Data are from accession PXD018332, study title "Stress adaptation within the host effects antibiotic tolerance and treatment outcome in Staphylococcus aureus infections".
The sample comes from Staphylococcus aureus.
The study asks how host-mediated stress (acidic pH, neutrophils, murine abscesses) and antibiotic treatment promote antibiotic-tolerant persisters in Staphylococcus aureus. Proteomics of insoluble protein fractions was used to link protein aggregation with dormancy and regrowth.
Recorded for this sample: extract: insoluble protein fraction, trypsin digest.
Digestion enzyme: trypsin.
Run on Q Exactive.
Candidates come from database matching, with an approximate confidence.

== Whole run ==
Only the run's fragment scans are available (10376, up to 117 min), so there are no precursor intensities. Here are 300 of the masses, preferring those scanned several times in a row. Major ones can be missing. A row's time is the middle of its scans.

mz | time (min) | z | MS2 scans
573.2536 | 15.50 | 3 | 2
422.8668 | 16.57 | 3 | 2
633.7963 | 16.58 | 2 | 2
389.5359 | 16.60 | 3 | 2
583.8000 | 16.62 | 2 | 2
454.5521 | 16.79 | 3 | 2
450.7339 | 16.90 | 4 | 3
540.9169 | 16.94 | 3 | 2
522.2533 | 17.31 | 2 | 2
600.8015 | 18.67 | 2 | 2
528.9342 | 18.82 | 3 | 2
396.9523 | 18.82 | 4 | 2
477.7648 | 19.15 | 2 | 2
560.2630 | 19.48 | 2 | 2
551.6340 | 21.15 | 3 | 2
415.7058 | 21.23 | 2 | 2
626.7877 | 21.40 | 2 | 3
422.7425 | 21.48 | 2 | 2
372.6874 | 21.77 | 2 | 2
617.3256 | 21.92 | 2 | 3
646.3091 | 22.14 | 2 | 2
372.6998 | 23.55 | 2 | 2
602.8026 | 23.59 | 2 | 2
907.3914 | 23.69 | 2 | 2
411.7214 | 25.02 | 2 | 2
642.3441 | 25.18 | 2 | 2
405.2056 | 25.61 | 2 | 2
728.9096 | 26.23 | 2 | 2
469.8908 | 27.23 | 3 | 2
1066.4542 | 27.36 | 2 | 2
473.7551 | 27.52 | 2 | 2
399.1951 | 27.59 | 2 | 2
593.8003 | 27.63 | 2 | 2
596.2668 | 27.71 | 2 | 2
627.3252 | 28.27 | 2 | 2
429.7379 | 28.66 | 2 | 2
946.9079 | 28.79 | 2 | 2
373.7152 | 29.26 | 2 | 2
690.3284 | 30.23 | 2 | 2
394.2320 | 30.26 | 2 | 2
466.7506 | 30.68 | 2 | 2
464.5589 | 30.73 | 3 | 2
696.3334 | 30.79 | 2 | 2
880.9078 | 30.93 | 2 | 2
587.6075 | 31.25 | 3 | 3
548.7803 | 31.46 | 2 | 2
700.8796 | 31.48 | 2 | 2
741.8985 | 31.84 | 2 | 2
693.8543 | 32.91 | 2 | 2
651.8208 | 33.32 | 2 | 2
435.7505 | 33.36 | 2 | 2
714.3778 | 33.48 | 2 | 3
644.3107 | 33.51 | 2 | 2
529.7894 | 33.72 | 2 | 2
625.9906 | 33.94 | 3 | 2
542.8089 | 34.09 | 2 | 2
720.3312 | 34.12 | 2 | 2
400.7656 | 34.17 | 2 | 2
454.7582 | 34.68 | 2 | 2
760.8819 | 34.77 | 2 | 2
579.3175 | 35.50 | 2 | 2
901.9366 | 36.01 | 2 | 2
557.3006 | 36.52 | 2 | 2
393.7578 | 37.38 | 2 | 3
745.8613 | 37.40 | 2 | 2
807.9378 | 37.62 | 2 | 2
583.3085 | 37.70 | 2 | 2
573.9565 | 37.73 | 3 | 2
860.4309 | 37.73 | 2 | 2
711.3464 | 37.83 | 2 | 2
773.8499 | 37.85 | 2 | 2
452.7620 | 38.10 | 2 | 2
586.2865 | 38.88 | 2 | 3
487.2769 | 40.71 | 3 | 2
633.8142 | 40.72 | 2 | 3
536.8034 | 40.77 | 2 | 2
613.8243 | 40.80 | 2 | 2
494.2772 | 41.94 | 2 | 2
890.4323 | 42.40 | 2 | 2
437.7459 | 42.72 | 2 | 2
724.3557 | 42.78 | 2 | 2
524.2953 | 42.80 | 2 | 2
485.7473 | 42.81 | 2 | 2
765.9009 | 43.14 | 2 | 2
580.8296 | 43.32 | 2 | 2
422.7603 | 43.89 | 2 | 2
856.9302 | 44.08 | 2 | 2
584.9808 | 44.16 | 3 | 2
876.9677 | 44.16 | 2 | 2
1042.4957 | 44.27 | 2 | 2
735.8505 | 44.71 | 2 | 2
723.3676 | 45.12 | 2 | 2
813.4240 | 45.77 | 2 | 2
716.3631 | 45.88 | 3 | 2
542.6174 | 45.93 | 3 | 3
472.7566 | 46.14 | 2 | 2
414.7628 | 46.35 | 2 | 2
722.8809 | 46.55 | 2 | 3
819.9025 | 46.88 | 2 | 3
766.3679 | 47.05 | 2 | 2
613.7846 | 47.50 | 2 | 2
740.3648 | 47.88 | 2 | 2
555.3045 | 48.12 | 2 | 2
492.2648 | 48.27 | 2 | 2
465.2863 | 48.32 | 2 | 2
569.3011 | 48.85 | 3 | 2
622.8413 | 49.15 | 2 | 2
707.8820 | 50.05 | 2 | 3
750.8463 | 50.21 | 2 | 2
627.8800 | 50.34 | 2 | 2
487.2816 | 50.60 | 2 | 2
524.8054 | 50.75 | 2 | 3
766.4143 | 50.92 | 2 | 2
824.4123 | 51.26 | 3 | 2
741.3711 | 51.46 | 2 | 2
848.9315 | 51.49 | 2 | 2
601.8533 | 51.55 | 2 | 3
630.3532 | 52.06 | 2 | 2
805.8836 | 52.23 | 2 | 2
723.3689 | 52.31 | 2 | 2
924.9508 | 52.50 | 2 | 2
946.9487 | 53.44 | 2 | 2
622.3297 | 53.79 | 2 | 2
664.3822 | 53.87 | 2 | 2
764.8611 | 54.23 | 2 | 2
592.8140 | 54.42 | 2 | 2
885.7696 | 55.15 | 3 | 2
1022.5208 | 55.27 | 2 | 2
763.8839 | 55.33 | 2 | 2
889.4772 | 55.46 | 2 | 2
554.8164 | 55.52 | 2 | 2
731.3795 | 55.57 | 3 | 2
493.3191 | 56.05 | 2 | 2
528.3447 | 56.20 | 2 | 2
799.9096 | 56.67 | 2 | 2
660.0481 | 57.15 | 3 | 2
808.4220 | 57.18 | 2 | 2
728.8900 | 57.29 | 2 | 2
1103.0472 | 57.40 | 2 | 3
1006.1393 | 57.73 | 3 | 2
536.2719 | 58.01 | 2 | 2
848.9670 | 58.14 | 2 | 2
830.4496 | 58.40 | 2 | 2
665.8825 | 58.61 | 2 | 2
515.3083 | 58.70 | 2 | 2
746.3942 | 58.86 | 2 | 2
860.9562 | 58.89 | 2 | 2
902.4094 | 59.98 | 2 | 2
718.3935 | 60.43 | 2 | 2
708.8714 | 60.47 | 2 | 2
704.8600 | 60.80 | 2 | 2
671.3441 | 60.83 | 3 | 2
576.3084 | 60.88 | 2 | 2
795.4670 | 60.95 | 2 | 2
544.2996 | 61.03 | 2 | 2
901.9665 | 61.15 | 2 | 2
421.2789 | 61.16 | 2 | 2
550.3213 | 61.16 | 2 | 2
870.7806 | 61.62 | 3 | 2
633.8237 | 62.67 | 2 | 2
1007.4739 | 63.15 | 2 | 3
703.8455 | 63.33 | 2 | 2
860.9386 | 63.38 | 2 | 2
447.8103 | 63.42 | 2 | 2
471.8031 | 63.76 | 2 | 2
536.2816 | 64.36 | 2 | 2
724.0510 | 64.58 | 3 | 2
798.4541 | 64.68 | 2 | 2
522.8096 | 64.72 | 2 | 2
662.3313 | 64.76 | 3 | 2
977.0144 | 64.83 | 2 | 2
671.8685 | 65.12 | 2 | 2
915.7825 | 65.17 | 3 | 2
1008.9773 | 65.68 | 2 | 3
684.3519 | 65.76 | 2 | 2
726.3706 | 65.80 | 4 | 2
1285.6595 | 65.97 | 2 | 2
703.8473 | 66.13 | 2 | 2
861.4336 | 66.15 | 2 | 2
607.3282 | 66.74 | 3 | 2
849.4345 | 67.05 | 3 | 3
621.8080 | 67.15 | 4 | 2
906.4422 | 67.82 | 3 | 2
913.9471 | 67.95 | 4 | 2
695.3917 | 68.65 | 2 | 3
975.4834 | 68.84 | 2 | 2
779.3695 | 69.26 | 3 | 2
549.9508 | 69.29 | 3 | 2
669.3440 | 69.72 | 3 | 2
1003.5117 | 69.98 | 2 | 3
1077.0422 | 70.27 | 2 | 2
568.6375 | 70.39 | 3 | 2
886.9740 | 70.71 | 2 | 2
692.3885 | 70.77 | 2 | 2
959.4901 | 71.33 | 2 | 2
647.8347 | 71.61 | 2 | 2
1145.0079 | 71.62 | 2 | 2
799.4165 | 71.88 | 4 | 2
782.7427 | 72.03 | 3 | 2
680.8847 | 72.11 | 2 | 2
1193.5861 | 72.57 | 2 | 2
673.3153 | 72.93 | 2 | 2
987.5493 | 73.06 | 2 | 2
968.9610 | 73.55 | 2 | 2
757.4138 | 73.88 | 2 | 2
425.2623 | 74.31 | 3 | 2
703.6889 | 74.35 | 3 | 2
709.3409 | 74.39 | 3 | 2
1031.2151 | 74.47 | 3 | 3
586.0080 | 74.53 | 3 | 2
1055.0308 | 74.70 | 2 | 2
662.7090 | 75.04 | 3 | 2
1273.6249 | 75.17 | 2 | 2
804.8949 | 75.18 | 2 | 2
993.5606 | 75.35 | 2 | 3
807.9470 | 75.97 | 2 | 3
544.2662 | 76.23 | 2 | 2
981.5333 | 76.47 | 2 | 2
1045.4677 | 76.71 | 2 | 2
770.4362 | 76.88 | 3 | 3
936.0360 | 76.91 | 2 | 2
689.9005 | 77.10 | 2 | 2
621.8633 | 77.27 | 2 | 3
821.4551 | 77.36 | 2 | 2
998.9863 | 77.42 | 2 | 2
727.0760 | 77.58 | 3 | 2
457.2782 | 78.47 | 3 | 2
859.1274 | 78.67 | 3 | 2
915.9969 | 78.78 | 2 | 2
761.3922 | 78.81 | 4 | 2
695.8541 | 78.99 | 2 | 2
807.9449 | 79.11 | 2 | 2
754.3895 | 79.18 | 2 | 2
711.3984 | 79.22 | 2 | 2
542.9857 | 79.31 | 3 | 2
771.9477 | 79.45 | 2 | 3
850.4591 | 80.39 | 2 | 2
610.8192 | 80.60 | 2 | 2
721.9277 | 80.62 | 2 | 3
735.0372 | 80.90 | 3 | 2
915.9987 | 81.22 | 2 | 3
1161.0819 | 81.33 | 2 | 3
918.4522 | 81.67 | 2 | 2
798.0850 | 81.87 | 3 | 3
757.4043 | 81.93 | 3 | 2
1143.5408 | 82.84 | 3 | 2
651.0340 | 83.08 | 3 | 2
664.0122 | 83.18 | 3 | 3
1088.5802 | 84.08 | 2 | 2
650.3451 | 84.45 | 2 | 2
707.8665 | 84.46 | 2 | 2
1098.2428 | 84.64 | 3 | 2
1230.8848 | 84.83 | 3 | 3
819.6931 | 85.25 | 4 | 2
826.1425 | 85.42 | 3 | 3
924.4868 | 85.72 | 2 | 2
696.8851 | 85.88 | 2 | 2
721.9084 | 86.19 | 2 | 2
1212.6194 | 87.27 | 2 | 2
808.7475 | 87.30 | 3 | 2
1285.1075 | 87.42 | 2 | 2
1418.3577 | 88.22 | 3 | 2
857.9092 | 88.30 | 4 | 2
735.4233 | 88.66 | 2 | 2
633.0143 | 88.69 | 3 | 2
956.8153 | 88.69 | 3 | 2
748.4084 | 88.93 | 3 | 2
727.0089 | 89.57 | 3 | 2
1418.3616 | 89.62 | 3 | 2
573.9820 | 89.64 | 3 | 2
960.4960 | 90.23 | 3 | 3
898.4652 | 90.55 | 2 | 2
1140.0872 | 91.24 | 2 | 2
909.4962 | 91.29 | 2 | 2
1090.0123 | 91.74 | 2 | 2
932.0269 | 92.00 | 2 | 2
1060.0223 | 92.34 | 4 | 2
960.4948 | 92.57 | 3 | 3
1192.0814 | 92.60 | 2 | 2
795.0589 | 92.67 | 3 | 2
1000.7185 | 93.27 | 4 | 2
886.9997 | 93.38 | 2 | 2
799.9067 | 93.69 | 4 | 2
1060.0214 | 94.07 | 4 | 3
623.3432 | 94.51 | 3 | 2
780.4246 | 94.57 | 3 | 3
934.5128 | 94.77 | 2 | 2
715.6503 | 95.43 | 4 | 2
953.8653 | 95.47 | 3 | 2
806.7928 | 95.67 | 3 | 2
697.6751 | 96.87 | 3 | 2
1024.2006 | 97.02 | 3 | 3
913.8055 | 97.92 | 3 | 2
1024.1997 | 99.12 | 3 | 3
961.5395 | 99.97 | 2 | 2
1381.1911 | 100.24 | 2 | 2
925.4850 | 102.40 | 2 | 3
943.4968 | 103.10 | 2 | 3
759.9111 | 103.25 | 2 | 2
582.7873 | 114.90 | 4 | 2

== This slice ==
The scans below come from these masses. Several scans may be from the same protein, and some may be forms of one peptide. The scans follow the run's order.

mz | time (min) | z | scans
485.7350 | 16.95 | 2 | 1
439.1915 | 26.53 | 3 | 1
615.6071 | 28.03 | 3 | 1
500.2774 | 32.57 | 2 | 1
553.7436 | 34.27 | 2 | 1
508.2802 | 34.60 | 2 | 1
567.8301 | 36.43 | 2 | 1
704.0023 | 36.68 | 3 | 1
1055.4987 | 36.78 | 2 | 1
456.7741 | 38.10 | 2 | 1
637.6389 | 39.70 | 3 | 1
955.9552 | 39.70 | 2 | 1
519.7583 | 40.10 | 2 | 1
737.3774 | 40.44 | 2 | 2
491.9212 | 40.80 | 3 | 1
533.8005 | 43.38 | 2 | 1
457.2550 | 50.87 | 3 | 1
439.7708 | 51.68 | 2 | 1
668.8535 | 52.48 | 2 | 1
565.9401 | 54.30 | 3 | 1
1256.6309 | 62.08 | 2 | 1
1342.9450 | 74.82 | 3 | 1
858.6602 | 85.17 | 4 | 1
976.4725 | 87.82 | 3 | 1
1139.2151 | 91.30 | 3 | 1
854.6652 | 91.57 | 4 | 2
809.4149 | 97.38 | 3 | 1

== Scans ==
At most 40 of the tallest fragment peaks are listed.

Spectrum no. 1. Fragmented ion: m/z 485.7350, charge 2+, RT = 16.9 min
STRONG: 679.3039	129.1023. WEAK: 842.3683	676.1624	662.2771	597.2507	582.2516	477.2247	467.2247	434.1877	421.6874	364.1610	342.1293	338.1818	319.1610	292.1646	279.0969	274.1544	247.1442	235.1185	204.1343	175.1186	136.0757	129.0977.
Plausible peptides:
#1 KYPDEYR (confidence 0.99)
Peak labels: 175.1186 is y1 | 338.1818 is y2 | 467.2247 is y3 | 582.2516 is y4 | 679.3039 is y5 | 842.3683 is y6 | 421.6874 is y6²⁺ | 292.1646 is b2 | 662.2771 is y5-NH3 | 274.1544 is b2-H2O | 477.2247 is prec-NH3²⁺ | 342.1293 is internal PDE | 136.0757 is Y immonium

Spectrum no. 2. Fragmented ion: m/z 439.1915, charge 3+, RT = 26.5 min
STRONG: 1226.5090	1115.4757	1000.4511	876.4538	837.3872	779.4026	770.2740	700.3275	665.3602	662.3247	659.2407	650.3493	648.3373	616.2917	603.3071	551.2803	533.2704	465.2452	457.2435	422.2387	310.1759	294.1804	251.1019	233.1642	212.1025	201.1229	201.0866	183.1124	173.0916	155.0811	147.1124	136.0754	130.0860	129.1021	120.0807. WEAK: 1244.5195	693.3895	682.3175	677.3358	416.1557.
Plausible peptides:
#1 AEDYHQDFYK (confidence 0.99)
Peak labels: 147.1124 is y1 | 310.1759 is y2 | 457.2435 is y3 | 700.3275 is y5 | 837.3872 is y6 | 1000.4511 is y7 | 1115.4757 is y8 | 1244.5195 is y9 | 201.0866 is b2 | 129.1021 is y1-H2O | 130.0860 is y1-NH3 | 682.3175 is y5-H2O | 1226.5090 is y9-H2O | 173.0916 is a2 | 416.1557 is internal DYH | 120.0807 is F immonium | 136.0754 is Y immonium

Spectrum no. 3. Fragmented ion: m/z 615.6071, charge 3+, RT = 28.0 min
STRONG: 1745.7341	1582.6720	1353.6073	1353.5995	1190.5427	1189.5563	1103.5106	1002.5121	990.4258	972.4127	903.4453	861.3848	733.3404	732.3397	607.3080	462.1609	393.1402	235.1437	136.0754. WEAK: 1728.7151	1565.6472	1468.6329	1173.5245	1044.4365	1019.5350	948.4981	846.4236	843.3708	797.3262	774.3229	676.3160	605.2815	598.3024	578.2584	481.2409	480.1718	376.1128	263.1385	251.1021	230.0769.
Plausible peptides:
#1 VYNDYSIEEHNGNYK (confidence 0.99)
Peak labels: 481.2409 is y4 | 732.3397 is y6 | 861.3848 is y7 | 990.4258 is y8 | 1103.5106 is y9 | 1190.5427 is y10 | 1353.6073 is y11 | 1468.6329 is y12 | 1582.6720 is y13 | 1745.7341 is y14 | 263.1385 is b2 | 578.2584 is y5-NH3 | 843.3708 is y7-H2O | 972.4127 is y8-H2O | 1173.5245 is y10-NH3 | 1565.6472 is y13-NH3 | 1728.7151 is y14-NH3 | 235.1437 is a2 | 230.0769 is internal ND | 251.1021 is internal YS | 393.1402 is internal YND | 480.1718 is internal NDYS | 136.0754 is Y immonium
Further peaks fit a co-eluting peptide: QTVGIGAGQMNR (2+, m/z 616.31): 605.2815 is y5 | 676.3160 is y6 | 733.3404 is y7 | 846.4236 is y8 | 903.4453 is y9 | 1002.5121 is y10

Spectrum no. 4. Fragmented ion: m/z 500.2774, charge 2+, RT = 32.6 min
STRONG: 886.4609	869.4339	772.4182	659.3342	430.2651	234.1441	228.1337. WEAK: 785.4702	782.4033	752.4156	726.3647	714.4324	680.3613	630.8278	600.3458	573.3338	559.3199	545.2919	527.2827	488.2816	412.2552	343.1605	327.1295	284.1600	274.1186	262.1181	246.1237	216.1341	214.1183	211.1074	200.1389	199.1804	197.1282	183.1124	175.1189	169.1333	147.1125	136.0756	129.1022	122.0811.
Plausible peptides:
#1 ININDPVSK (confidence 0.99)
Peak labels: 147.1125 is y1 | 234.1441 is y2 | 430.2651 is y4 | 545.2919 is y5 | 659.3342 is y6 | 772.4182 is y7 | 886.4609 is y8 | 228.1337 is b2 | 129.1022 is y1-H2O | 216.1341 is y2-H2O | 412.2552 is y4-H2O | 527.2827 is y5-H2O | 869.4339 is y8-NH3 | 211.1074 is b2-NH3 | 200.1389 is a2 | 169.1333 is internal PV-CO | 197.1282 is internal PV | 284.1600 is internal PVS | 327.1295 is internal NDP | 343.1605 is internal IND

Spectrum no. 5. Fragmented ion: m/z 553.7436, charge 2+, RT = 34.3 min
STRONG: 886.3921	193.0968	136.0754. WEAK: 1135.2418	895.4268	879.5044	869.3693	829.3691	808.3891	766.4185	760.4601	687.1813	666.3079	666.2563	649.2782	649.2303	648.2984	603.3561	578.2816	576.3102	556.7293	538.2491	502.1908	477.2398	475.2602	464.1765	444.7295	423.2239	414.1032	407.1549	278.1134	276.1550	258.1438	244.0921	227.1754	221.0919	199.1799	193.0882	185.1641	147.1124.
Plausible peptides:
#1 GYGYQDFEK (confidence 0.99)
Peak labels: 147.1124 is y1 | 276.1550 is y2 | 423.2239 is y3 | 538.2491 is y4 | 666.3079 is y5 | 829.3691 is y6 | 886.3921 is y7 | 221.0919 is b2 | 278.1134 is b3 | 258.1438 is y2-H2O | 648.2984 is y5-H2O | 649.2782 is y5-NH3 | 869.3693 is y7-NH3 | 666.2563 is b6-H2O | 193.0968 is a2 | 244.0921 is internal QD | 407.1549 is internal YQD | 464.1765 is internal GYQD | 136.0754 is Y immonium

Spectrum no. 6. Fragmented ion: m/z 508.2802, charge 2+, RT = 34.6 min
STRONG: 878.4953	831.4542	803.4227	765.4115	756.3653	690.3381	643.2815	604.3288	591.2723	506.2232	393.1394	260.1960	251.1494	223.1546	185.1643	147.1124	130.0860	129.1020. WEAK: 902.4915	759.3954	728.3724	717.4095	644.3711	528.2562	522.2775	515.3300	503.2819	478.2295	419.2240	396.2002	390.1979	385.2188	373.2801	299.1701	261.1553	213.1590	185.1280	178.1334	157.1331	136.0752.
Plausible peptides:
#1 HIYNDILK (confidence 0.99)
Peak labels: 147.1124 is y1 | 260.1960 is y2 | 373.2801 is y3 | 765.4115 is y6 | 878.4953 is y7 | 251.1494 is b2 | 528.2562 is b4 | 643.2815 is b5 | 756.3653 is b6 | 129.1020 is y1-H2O | 130.0860 is y1-NH3 | 396.2002 is b3-H2O | 223.1546 is a2 | 728.3724 is a6 | 393.1394 is internal YND | 506.2232 is internal IYND | 136.0752 is Y immonium

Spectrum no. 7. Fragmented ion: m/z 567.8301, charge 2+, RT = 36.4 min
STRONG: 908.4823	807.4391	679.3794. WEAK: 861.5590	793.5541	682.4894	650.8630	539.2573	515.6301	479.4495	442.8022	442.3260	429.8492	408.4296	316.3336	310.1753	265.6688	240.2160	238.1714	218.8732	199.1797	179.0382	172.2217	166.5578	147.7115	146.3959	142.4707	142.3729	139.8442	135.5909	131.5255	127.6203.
Plausible peptides:
#1 LITQIQQYK (confidence 0.99)
Peak labels: 310.1753 is y2 | 679.3794 is y5 | 807.4391 is y6 | 908.4823 is y7 | 199.1797 is a2

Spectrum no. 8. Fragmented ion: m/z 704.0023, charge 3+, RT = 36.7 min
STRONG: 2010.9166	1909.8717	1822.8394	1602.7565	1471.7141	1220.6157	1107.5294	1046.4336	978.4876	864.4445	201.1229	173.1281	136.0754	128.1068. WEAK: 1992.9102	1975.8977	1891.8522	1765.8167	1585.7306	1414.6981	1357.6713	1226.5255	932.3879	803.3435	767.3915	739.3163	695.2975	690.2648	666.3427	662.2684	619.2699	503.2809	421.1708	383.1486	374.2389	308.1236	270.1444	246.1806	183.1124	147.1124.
Plausible peptides:
#1 VTSGYMGGHIENPTYEQVK (confidence 0.99)
Peak labels: 147.1124 is y1 | 246.1806 is y2 | 374.2389 is y3 | 503.2809 is y4 | 666.3427 is y5 | 767.3915 is y6 | 864.4445 is y7 | 978.4876 is y8 | 1107.5294 is y9 | 1220.6157 is y10 | 1357.6713 is y11 | 1414.6981 is y12 | 1471.7141 is y13 | 1602.7565 is y14 | 1765.8167 is y15 | 1822.8394 is y16 | 1909.8717 is y17 | 2010.9166 is y18 | 201.1229 is b2 | 1585.7306 is y14-NH3 | 1891.8522 is y17-H2O | 1992.9102 is y18-H2O | 183.1124 is b2-H2O | 270.1444 is b3-H2O | 173.1281 is a2 | 308.1236 is internal SGY | 383.1486 is internal MGGH | 421.1708 is internal YEQ | 619.2699 is internal PTYEQ | 136.0754 is Y immonium

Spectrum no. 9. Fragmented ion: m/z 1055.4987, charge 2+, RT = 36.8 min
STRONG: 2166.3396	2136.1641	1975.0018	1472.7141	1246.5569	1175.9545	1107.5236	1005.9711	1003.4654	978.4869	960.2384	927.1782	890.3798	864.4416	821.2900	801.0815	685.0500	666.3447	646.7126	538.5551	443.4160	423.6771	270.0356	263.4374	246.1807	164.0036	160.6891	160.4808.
The same neutral mass as scan 8, in a different charge state and at about the same time. Recurring here: scan 8's y2, y5, y7, y8 and y9.
Plausible peptides:
#1 VTSGYMGGHIENPTYEQVK (confidence 0.90)
Peak labels: 246.1807 is y2 | 666.3447 is y5 | 864.4416 is y7 | 978.4869 is y8 | 1107.5236 is y9 | 1005.9711 is y18²⁺ | 890.3798 is b9 | 1003.4654 is b10 | 1246.5569 is b12

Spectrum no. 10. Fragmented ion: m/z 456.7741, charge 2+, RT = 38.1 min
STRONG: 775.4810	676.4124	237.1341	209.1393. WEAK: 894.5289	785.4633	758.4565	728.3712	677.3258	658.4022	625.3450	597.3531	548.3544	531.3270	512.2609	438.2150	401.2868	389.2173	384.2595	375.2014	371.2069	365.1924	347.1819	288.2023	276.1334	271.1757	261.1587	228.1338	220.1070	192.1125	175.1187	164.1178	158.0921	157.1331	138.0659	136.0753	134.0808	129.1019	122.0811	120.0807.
Plausible peptides:
#1 HVQFLIR (confidence 0.99)
Peak labels: 175.1187 is y1 | 288.2023 is y2 | 401.2868 is y3 | 548.3544 is y4 | 676.4124 is y5 | 775.4810 is y6 | 237.1341 is b2 | 365.1924 is b3 | 512.2609 is b4 | 625.3450 is b5 | 158.0921 is y1-NH3 | 271.1757 is y2-NH3 | 384.2595 is y3-NH3 | 531.3270 is y4-NH3 | 758.4565 is y6-NH3 | 347.1819 is b3-H2O | 209.1393 is a2 | 597.3531 is a5 | 228.1338 is internal VQ | 261.1587 is internal FL | 276.1334 is internal QF | 375.2014 is internal VQF | 389.2173 is internal QFL | 120.0807 is F immonium

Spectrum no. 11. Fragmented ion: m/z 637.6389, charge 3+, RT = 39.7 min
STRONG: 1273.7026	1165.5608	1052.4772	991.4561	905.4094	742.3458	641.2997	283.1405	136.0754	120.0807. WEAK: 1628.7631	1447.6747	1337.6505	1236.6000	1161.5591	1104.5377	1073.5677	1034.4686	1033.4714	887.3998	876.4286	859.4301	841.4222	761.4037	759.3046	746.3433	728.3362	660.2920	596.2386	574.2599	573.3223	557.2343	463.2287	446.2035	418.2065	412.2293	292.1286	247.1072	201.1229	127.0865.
Plausible peptides:
#1 GPQYQTAIFYTNDHQK (confidence 0.98)
Peak labels: 412.2293 is y3 | 641.2997 is y5 | 742.3458 is y6 | 905.4094 is y7 | 1052.4772 is y8 | 1165.5608 is y9 | 1236.6000 is y10 | 1337.6505 is y11 | 1628.7631 is y13 | 283.1405 is b3 | 446.2035 is b4 | 574.2599 is b5 | 746.3433 is b7 | 859.4301 is b8 | 887.3998 is y7-H2O | 1034.4686 is y8-H2O | 557.2343 is b5-NH3 | 728.3362 is b7-H2O | 841.4222 is b8-H2O | 127.0865 is a2 | 418.2065 is a4 | 292.1286 is internal QY | 120.0807 is F immonium | 136.0754 is Y immonium

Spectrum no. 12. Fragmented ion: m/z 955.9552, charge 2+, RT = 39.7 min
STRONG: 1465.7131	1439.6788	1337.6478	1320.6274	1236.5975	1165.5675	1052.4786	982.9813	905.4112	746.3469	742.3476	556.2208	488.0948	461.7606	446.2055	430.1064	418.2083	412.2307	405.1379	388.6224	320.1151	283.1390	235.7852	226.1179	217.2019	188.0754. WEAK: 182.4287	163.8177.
The same neutral mass as scan 11, at another charge and at about the same time. Shared peaks include scan 11's b7, y3, y6, y7, y8, y9, y10 and y11.
Plausible peptides:
#1 GPQYQTAIFYTNDHQK (confidence 0.99)
Peak labels: 412.2307 is y3 | 742.3476 is y6 | 905.4112 is y7 | 1052.4786 is y8 | 1165.5675 is y9 | 1236.5975 is y10 | 1337.6478 is y11 | 1465.7131 is y12 | 283.1390 is b3 | 446.2055 is b4 | 746.3469 is b7 | 1320.6274 is y11-NH3 | 418.2083 is a4 | 226.1179 is internal PQ

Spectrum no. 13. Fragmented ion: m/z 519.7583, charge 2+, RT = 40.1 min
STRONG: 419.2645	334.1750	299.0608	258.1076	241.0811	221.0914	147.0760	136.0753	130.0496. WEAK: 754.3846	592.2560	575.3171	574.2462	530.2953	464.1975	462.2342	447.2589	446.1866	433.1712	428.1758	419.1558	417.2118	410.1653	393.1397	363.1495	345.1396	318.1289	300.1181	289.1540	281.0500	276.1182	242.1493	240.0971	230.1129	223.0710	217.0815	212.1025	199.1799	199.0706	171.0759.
Plausible peptides:
#1 YGLIQTSEQ (confidence 0.99)
Peak labels: 147.0760 is y1 | 276.1182 is y2 | 363.1495 is y3 | 464.1975 is y4 | 592.2560 is y5 | 221.0914 is b2 | 334.1750 is b3 | 447.2589 is b4 | 575.3171 is b5 | 130.0496 is y1-NH3 | 258.1076 is y2-H2O | 345.1396 is y3-H2O | 446.1866 is y4-H2O | 574.2462 is y5-H2O | 419.2645 is a4 | 199.0706 is internal SE-H2O | 212.1025 is internal QT-H2O | 217.0815 is internal SE | 230.1129 is internal QT | 242.1493 is internal IQ | 300.1181 is internal TSE-H2O | 318.1289 is internal TSE | 136.0753 is Y immonium

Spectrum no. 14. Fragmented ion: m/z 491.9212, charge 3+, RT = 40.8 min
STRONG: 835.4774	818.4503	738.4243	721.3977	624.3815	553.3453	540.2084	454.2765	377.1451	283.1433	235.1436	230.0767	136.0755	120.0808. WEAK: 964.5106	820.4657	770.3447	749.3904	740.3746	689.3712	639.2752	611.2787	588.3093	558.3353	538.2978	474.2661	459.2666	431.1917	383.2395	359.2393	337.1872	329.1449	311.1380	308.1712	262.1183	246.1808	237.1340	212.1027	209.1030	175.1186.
Plausible peptides:
#1 YFNDVPNAVAHVK (confidence 0.99)
Peak labels: 246.1808 is y2 | 383.2395 is y3 | 454.2765 is y4 | 553.3453 is y5 | 624.3815 is y6 | 738.4243 is y7 | 835.4774 is y8 | 311.1380 is b2 | 540.2084 is b4 | 639.2752 is b5 | 721.3977 is y7-NH3 | 818.4503 is y8-NH3 | 459.2666 is y9-NH3²⁺ | 283.1433 is a2 | 611.2787 is a5 | 209.1030 is internal AH | 212.1027 is internal PN | 230.0767 is internal ND | 237.1340 is internal HV | 262.1183 is internal FN | 308.1712 is internal VAH | 329.1449 is internal NDV | 377.1451 is internal FND | 120.0808 is F immonium | 136.0755 is Y immonium

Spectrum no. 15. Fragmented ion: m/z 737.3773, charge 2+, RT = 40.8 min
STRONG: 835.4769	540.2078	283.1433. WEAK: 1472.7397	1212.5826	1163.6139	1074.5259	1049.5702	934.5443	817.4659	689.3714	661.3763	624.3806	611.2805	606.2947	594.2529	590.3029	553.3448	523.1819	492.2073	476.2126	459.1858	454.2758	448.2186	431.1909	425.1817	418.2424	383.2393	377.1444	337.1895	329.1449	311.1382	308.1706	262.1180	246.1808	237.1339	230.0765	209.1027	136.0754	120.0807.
The same neutral mass as scan 14, at another charge and at about the same time. Shared peaks include that scan's b2, b4, y2, y3, y4, y5, y6 and y8.
Plausible peptides:
#1 YFNDVPNAVAHVK (confidence 0.99)
Peak labels: 246.1808 is y2 | 383.2393 is y3 | 454.2758 is y4 | 553.3448 is y5 | 624.3806 is y6 | 835.4769 is y8 | 418.2424 is y8²⁺ | 934.5443 is y9 | 1049.5702 is y10 | 1163.6139 is y11 | 311.1382 is b2 | 425.1817 is b3 | 540.2078 is b4 | 523.1819 is b4-NH3 | 283.1433 is a2 | 209.1027 is internal AH | 230.0765 is internal ND | 237.1339 is internal HV | 262.1180 is internal FN | 308.1706 is internal VAH | 329.1449 is internal NDV | 377.1444 is internal FND | 476.2126 is internal FNDV | 590.3029 is internal PNAVAH | 120.0807 is F immonium | 136.0754 is Y immonium

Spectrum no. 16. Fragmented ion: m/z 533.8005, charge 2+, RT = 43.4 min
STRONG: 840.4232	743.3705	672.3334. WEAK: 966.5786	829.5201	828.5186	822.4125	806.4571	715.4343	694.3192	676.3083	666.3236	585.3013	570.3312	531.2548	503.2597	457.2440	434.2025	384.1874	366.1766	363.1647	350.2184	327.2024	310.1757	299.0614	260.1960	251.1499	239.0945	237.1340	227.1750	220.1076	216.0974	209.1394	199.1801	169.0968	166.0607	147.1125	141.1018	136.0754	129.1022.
Plausible peptides:
#1 ILPASQFYK (confidence 0.99)
Peak labels: 147.1125 is y1 | 310.1757 is y2 | 457.2440 is y3 | 585.3013 is y4 | 672.3334 is y5 | 743.3705 is y6 | 840.4232 is y7 | 227.1750 is b2 | 129.1022 is y1-H2O | 822.4125 is y7-H2O | 199.1801 is a2 | 141.1018 is internal PA-CO | 169.0968 is internal PA | 216.0974 is internal SQ | 363.1647 is internal SQF | 384.1874 is internal PASQ | 434.2025 is internal ASQF | 531.2548 is internal PASQF | 694.3192 is internal PASQFY | 136.0754 is Y immonium

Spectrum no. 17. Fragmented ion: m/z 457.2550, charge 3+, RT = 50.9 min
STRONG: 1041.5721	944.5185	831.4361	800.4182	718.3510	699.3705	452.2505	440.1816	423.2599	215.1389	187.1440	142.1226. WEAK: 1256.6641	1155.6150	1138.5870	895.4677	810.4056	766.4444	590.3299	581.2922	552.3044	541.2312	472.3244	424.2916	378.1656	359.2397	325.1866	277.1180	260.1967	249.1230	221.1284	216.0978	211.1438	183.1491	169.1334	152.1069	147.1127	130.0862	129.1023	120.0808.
Plausible peptides:
#1 ITNPLLHEFGTK (confidence 0.99)
Peak labels: 147.1127 is y1 | 452.2505 is y4 | 581.2922 is y5 | 718.3510 is y6 | 831.4361 is y7 | 944.5185 is y8 | 1041.5721 is y9 | 1155.6150 is y10 | 1256.6641 is y11 | 215.1389 is b2 | 129.1023 is y1-H2O | 130.0862 is y1-NH3 | 1138.5870 is y10-NH3 | 187.1440 is a2 | 183.1491 is internal PL-CO | 211.1438 is internal PL | 216.0978 is internal TN | 249.1230 is internal EF-CO | 277.1180 is internal EF | 325.1866 is internal NPL | 590.3299 is internal PLLHE | 120.0808 is F immonium

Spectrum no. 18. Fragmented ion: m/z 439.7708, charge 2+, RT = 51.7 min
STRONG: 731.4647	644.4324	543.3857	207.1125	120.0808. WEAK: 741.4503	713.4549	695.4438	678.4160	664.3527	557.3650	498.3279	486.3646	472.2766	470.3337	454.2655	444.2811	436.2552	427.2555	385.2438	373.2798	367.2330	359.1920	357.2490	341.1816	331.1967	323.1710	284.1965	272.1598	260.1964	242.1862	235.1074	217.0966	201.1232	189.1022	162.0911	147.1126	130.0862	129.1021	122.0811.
Plausible peptides:
#1 FSTGLLLK (confidence 0.99)
Peak labels: 147.1126 is y1 | 260.1964 is y2 | 373.2798 is y3 | 486.3646 is y4 | 543.3857 is y5 | 644.4324 is y6 | 731.4647 is y7 | 235.1074 is b2 | 129.1021 is y1-H2O | 130.0862 is y1-NH3 | 242.1862 is y2-H2O | 713.4549 is y7-H2O | 217.0966 is b2-H2O | 207.1125 is a2 | 272.1598 is internal TGL | 284.1965 is internal GLL | 359.1920 is internal STGL | 385.2438 is internal TGLL | 120.0808 is F immonium

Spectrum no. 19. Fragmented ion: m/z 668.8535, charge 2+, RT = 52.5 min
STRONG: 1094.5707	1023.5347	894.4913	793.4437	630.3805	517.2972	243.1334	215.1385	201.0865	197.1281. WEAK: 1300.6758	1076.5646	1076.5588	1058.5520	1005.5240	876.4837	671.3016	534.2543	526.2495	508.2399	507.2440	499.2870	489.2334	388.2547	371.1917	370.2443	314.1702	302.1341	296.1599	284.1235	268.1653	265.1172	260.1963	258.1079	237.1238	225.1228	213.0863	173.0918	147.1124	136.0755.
Plausible peptides:
#1 ELAETYIEQLK (confidence 0.99)
Peak labels: 147.1124 is y1 | 260.1963 is y2 | 388.2547 is y3 | 517.2972 is y4 | 630.3805 is y5 | 793.4437 is y6 | 894.4913 is y7 | 1023.5347 is y8 | 1094.5707 is y9 | 243.1334 is b2 | 314.1702 is b3 | 370.2443 is y3-H2O | 499.2870 is y4-H2O | 876.4837 is y7-H2O | 1005.5240 is y8-H2O | 1076.5646 is y9-H2O | 225.1228 is b2-H2O | 296.1599 is b3-H2O | 526.2495 is b5-H2O | 215.1385 is a2 | 173.0918 is internal AE-CO | 201.0865 is internal AE | 237.1238 is internal TY-CO | 258.1079 is internal EQ | 265.1172 is internal TY | 284.1235 is internal AET-H2O | 302.1341 is internal AET | 371.1917 is internal IEQ | 507.2440 is internal ETYI | 534.2543 is internal YIEQ | 136.0755 is Y immonium

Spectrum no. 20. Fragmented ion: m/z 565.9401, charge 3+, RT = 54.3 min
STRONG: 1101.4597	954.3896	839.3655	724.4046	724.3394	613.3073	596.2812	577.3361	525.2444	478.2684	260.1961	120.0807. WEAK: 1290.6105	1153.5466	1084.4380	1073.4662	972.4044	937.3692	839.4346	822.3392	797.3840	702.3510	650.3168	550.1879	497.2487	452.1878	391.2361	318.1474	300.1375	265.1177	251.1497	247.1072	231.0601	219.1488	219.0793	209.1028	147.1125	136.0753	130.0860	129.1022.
Plausible peptides:
#1 EYIHAQDDFVSMIK (confidence 0.99)
Peak labels: 147.1125 is y1 | 260.1961 is y2 | 391.2361 is y3 | 478.2684 is y4 | 577.3361 is y5 | 724.4046 is y6 | 839.4346 is y7 | 1153.5466 is y10 | 1290.6105 is y11 | 702.3510 is y12²⁺ | 972.4044 is b8 | 129.1022 is y1-H2O | 130.0860 is y1-NH3 | 525.2444 is b4-H2O | 596.2812 is b5-H2O | 724.3394 is b6-H2O | 839.3655 is b7-H2O | 954.3896 is b8-H2O | 1101.4597 is b9-H2O | 265.1177 is a2 | 209.1028 is internal HA | 219.0793 is internal SM | 231.0601 is internal DD | 251.1497 is internal IH | 300.1375 is internal VSM-H2O | 318.1474 is internal VSM | 452.1878 is internal HAQD | 120.0807 is F immonium | 136.0753 is Y immonium

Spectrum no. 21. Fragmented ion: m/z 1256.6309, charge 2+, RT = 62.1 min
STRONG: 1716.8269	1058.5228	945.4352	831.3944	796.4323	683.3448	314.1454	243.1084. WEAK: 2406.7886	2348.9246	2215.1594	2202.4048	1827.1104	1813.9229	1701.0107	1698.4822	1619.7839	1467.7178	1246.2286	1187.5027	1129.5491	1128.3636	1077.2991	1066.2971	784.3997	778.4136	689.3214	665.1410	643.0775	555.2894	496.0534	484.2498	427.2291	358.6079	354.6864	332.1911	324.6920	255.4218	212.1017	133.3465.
Plausible peptides:
#1 NQALQQLPNFQTALNAANNEANK (confidence 0.99)
Peak labels: 332.1911 is y3 | 689.3214 is y6 | 831.3944 is y8 | 945.4352 is y9 | 1058.5228 is y10 | 1129.5491 is y11 | 1619.7839 is y15 | 1716.8269 is y16 | 243.1084 is b2 | 314.1454 is b3 | 427.2291 is b4 | 555.2894 is b5 | 683.3448 is b6 | 796.4323 is b7 | 778.4136 is b7-H2O | 212.1017 is internal PN

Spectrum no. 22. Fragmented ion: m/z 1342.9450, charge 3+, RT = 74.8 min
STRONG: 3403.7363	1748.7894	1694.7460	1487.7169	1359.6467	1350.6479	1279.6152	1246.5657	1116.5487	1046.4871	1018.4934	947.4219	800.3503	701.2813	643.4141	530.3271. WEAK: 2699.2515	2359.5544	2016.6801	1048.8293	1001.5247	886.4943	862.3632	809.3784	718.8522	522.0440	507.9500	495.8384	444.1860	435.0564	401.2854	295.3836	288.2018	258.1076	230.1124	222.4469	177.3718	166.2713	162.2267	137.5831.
Plausible peptides:
#1 DRGDQEVFVAELQEMQETQVDNDAYDDNEIEIIR (confidence 0.99)
Peak labels: 288.2018 is y2 | 401.2854 is y3 | 530.3271 is y4 | 643.4141 is y5 | 886.4943 is y7 | 1001.5247 is y8 | 1116.5487 is y9 | 1279.6152 is y10 | 1350.6479 is y11 | 1694.7460 is y14 | 444.1860 is b4 | 701.2813 is b6 | 800.3503 is b7 | 947.4219 is b8 | 1046.4871 is b9 | 1246.5657 is b11 | 1359.6467 is b12 | 1487.7169 is b13 | 1018.4934 is a9 | 230.1124 is internal TQ | 258.1076 is internal QE

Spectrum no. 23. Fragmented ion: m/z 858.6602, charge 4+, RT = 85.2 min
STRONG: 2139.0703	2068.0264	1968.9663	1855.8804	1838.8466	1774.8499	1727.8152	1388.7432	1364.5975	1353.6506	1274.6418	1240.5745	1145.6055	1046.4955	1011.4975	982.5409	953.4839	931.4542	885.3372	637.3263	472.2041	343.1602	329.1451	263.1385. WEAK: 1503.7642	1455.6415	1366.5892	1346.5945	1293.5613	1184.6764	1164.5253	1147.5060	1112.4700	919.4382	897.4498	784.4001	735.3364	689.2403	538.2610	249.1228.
Plausible peptides:
#1 EFSLKPMDSEEAVLQM[Oxidation]NLLGHDFFVFTDR (confidence 0.90)
Peak labels: 538.2610 is y4 | 637.3263 is y5 | 784.4001 is y6 | 931.4542 is y7 | 1046.4955 is y8 | 1240.5745 is y10 | 1353.6506 is y11 | 1727.8152 is y14 | 1855.8804 is y15 | 1968.9663 is y16 | 2068.0264 is y17 | 2139.0703 is y18 | 1164.5253 is b10 | 1293.5613 is b11 | 1364.5975 is b12 | 1838.8466 is y15-NH3 | 919.4382 is y15-H2O²⁺ | 1147.5060 is b10-NH3 | 1346.5945 is b12-H2O | 249.1228 is a2 | 689.2403 is internal PMDSEE

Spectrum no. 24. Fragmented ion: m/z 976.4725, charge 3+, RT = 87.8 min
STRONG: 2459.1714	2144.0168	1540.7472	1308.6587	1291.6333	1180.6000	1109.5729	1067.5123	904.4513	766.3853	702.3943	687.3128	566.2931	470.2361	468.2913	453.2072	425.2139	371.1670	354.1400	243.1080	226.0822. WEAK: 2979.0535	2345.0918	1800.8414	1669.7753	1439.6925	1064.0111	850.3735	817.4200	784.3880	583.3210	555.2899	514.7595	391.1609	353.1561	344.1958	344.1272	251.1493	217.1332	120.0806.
Plausible peptides:
#1 QNQVISNPFVMETMQLYSDAYHIAK (confidence 0.99)
Peak labels: 468.2913 is y4 | 702.3943 is y6 | 817.4200 is y7 | 904.4513 is y8 | 1067.5123 is y9 | 1180.6000 is y10 | 1308.6587 is y11 | 1439.6925 is y12 | 1540.7472 is y13 | 1669.7753 is y14 | 1800.8414 is y15 | 2144.0168 is y18 | 2345.0918 is y20 | 243.1080 is b2 | 371.1670 is b3 | 470.2361 is b4 | 583.3210 is b5 | 784.3880 is b7 | 1291.6333 is y11-NH3 | 1064.0111 is y18-NH3²⁺ | 226.0822 is b2-NH3 | 353.1561 is b3-H2O | 354.1400 is b3-NH3 | 453.2072 is b4-NH3 | 566.2931 is b5-NH3 | 766.3853 is b7-H2O | 1109.5729 is b10-H2O | 251.1493 is internal HI | 344.1958 is internal PFV | 120.0806 is F immonium

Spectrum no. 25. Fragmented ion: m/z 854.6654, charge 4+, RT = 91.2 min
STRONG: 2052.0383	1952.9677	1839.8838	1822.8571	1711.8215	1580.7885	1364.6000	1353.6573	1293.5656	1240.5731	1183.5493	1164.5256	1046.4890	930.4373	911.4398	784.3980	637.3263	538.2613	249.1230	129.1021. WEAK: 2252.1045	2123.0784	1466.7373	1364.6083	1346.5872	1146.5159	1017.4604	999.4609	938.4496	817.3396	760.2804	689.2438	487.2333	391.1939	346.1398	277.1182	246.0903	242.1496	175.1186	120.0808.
Compared with scan 23, the neutral mass is about 15.98 Da lighter. Recurring here: that scan's b11, b12, y4, y5, y6, y8, y10 and y11. Moved by the same mass: scan 23's y14 to 1711.8215, y15 to 1839.8838, y16 to 1952.9677, y17 to 2052.0383, y18 to 2123.0784.
Plausible peptides:
#1 EFSLKPMDSEEAVLQMNLLGHDFFVFTDR (confidence 0.99)
Peak labels: 175.1186 is y1 | 391.1939 is y3 | 538.2613 is y4 | 637.3263 is y5 | 784.3980 is y6 | 1046.4890 is y8 | 1183.5493 is y9 | 1240.5731 is y10 | 1353.6573 is y11 | 1466.7373 is y12 | 1580.7885 is y13 | 1711.8215 is y14 | 1839.8838 is y15 | 1952.9677 is y16 | 2052.0383 is y17 | 2123.0784 is y18 | 2252.1045 is y19 | 277.1182 is b2 | 1164.5256 is b10 | 1293.5656 is b11 | 1364.6000 is b12 | 1822.8571 is y15-NH3 | 911.4398 is y15-H2O²⁺ | 346.1398 is b3-H2O | 930.4373 is b8-H2O | 1017.4604 is b9-H2O | 1146.5159 is b10-H2O | 1346.5872 is b12-H2O | 249.1230 is a2 | 242.1496 is internal LQ | 246.0903 is internal MN | 487.2333 is internal LQMN | 689.2438 is internal PMDSEE | 120.0808 is F immonium

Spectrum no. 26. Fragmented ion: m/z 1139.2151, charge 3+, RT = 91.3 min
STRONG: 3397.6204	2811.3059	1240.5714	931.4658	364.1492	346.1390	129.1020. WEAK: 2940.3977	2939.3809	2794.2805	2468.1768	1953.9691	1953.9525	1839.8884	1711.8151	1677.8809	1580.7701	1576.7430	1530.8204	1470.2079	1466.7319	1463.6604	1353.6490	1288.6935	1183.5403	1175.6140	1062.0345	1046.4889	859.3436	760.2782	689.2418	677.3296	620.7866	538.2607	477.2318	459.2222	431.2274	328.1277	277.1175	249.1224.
The same neutral mass as scan 25, in a different charge state and at about the same time. Shared peaks include scan 25's y8, y9, y10, y11, y12, y13, y14 and y15.
Plausible peptides:
#1 EFSLKPMDSEEAVLQMNLLGHDFFVFTDR (confidence 0.99)
Peak labels: 538.2607 is y4 | 931.4658 is y7 | 1046.4889 is y8 | 1183.5403 is y9 | 1240.5714 is y10 | 620.7866 is y10²⁺ | 1353.6490 is y11 | 677.3296 is y11²⁺ | 1466.7319 is y12 | 1580.7701 is y13 | 1711.8151 is y14 | 1839.8884 is y15 | 1062.0345 is y18²⁺ | 2468.1768 is y21 | 2811.3059 is y24 | 2939.3809 is y25 | 1470.2079 is y25²⁺ | 277.1175 is b2 | 364.1492 is b3 | 477.2318 is b4 | 1463.6604 is b13 | 1576.7430 is b14 | 2794.2805 is y24-NH3 | 346.1390 is b3-H2O | 459.2222 is b4-H2O | 249.1224 is a2 | 689.2418 is internal PMDSEE | 2940.3977 is y25 iso1
Further peaks fit a co-eluting peptide: GLDSGTAFEILSIDIADVDISK (2+, m/z 1140.09): 1175.6140 is y11 | 1288.6935 is y12 | 1530.8204 is y14 | 1677.8809 is y15

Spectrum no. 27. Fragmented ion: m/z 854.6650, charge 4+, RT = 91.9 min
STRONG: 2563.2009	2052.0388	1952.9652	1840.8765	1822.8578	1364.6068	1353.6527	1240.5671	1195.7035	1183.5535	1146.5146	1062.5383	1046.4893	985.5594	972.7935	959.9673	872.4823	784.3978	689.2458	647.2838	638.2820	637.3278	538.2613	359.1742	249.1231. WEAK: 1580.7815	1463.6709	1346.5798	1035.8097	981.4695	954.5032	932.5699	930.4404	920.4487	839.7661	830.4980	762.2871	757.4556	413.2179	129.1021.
The same precursor as scan 25. Shared peaks include scan 25's y6, y8, y9, y10, y11, y13, y16 and y17.
Plausible peptides:
#1 EFSLKPMDSEEAVLQMNLLGHDFFVFTDR (confidence 0.90)
Peak labels: 538.2613 is y4 | 637.3278 is y5 | 784.3978 is y6 | 1046.4893 is y8 | 1183.5535 is y9 | 1240.5671 is y10 | 1353.6527 is y11 | 1580.7815 is y13 | 920.4487 is y15²⁺ | 1952.9652 is y16 | 2052.0388 is y17 | 647.2838 is b11²⁺ | 1364.6068 is b12 | 1463.6709 is b13 | 1822.8578 is y15-NH3 | 930.4404 is b8-H2O | 1146.5146 is b10-H2O | 638.2820 is b11-H2O²⁺ | 1346.5798 is b12-H2O | 249.1231 is a2 | 359.1742 is internal MNL | 689.2458 is internal PMDSEE

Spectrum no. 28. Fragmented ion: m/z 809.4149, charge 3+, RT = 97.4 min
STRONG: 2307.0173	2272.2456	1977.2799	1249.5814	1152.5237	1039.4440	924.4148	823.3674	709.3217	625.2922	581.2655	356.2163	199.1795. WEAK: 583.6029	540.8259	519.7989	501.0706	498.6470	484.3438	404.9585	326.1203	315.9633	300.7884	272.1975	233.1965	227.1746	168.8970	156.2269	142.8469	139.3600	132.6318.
Plausible peptides:
#1 LLEIFFSVIDPLDTGGQYQDR (confidence 0.90)
Peak labels: 581.2655 is y4 | 709.3217 is y5 | 823.3674 is y7 | 924.4148 is y8 | 1039.4440 is y9 | 1152.5237 is y10 | 1249.5814 is y11 | 625.2922 is y11²⁺ | 227.1746 is b2 | 356.2163 is b3 | 199.1795 is a2

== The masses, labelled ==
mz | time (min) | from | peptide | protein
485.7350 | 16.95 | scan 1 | KYPDEYR | a variant or close relative of fmtA
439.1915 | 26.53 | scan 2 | AEDYHQDFYK | msrA1
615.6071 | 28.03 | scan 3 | VYNDYSIEEHNGNYK | Lipoprotein (A0AB37XUH0)
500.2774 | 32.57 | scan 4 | ININDPVSK | fmtA
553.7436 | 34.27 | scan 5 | GYGYQDFEK | fmtA
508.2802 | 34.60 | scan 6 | HIYNDILK | fmtA
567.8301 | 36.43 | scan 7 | LITQIQQYK | fmtA
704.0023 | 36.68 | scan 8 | VTSGYMGGHIENPTYEQVK | msrA1
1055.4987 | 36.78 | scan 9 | VTSGYMGGHIENPTYEQVK | msrA1
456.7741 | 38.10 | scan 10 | HVQFLIR | glcT
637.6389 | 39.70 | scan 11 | GPQYQTAIFYTNDHQK | msrA1
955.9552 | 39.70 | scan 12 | GPQYQTAIFYTNDHQK | msrA1
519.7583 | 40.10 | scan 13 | YGLIQTSEQ | hpf
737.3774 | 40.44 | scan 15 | YFNDVPNAVAHVK | hpf
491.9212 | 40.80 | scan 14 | YFNDVPNAVAHVK | hpf
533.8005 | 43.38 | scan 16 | ILPASQFYK | msrA1
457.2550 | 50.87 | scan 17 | ITNPLLHEFGTK | fmtA
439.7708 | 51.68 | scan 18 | FSTGLLLK | fmtA
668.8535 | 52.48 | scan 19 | ELAETYIEQLK | msrA1
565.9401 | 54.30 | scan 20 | EYIHAQDDFVSMIK | glcT
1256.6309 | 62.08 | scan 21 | NQALQQLPNFQTALNAANNEANK | Lipoprotein (A0AB37XUH0)
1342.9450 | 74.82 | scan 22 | DRGDQEVFVAELQEMQETQVDNDAYDDNEIEIIR | hpf
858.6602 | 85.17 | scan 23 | EFSLKPMDSEEAVLQM[Oxidation]NLLGHDFFVFTDR | hpf
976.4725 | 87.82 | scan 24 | QNQVISNPFVMETMQLYSDAYHIAK | glcT
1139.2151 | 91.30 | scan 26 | EFSLKPMDSEEAVLQMNLLGHDFFVFTDR | hpf
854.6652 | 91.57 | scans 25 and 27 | EFSLKPMDSEEAVLQMNLLGHDFFVFTDR | hpf
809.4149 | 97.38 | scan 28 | LLEIFFSVIDPLDTGGQYQDR | msrA1

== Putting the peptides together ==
- Scans 1, 4, 5, 6, 7, 17 and 18: 7 peptides of Teichoic acid D-alanine hydrolase (fmtA, O50608) or of its close relatives.
- Scans 2, 8, 9, 11, 12, 16, 19 and 28: 6 peptides of Peptide methionine sulfoxide reductase MsrA 1 (msrA1, P0A081). These scans cover residues 29-47, 71-118 and 131-149 of its 169 residues.
- Scans 3 and 21: 2 peptides of Lipoprotein (EIH03_02705, A0AB37XUH0). These scans cover residues 135-157 and 164-178 of its 212 residues.
- Scans 10, 20 and 24: 3 peptides of Protein GlcT (glcT, Q99UC2). These scans cover residues 114-138, 211-217 and 223-236 of its 283 residues.
- Scans 13, 14, 15, 22, 23, 25, 26 and 27: 4 peptides of Ribosome hibernation promotion factor (hpf, Q99VM3). These scans cover residues 31-43, 102-135, 138-166 and 182-190 of its 190 residues.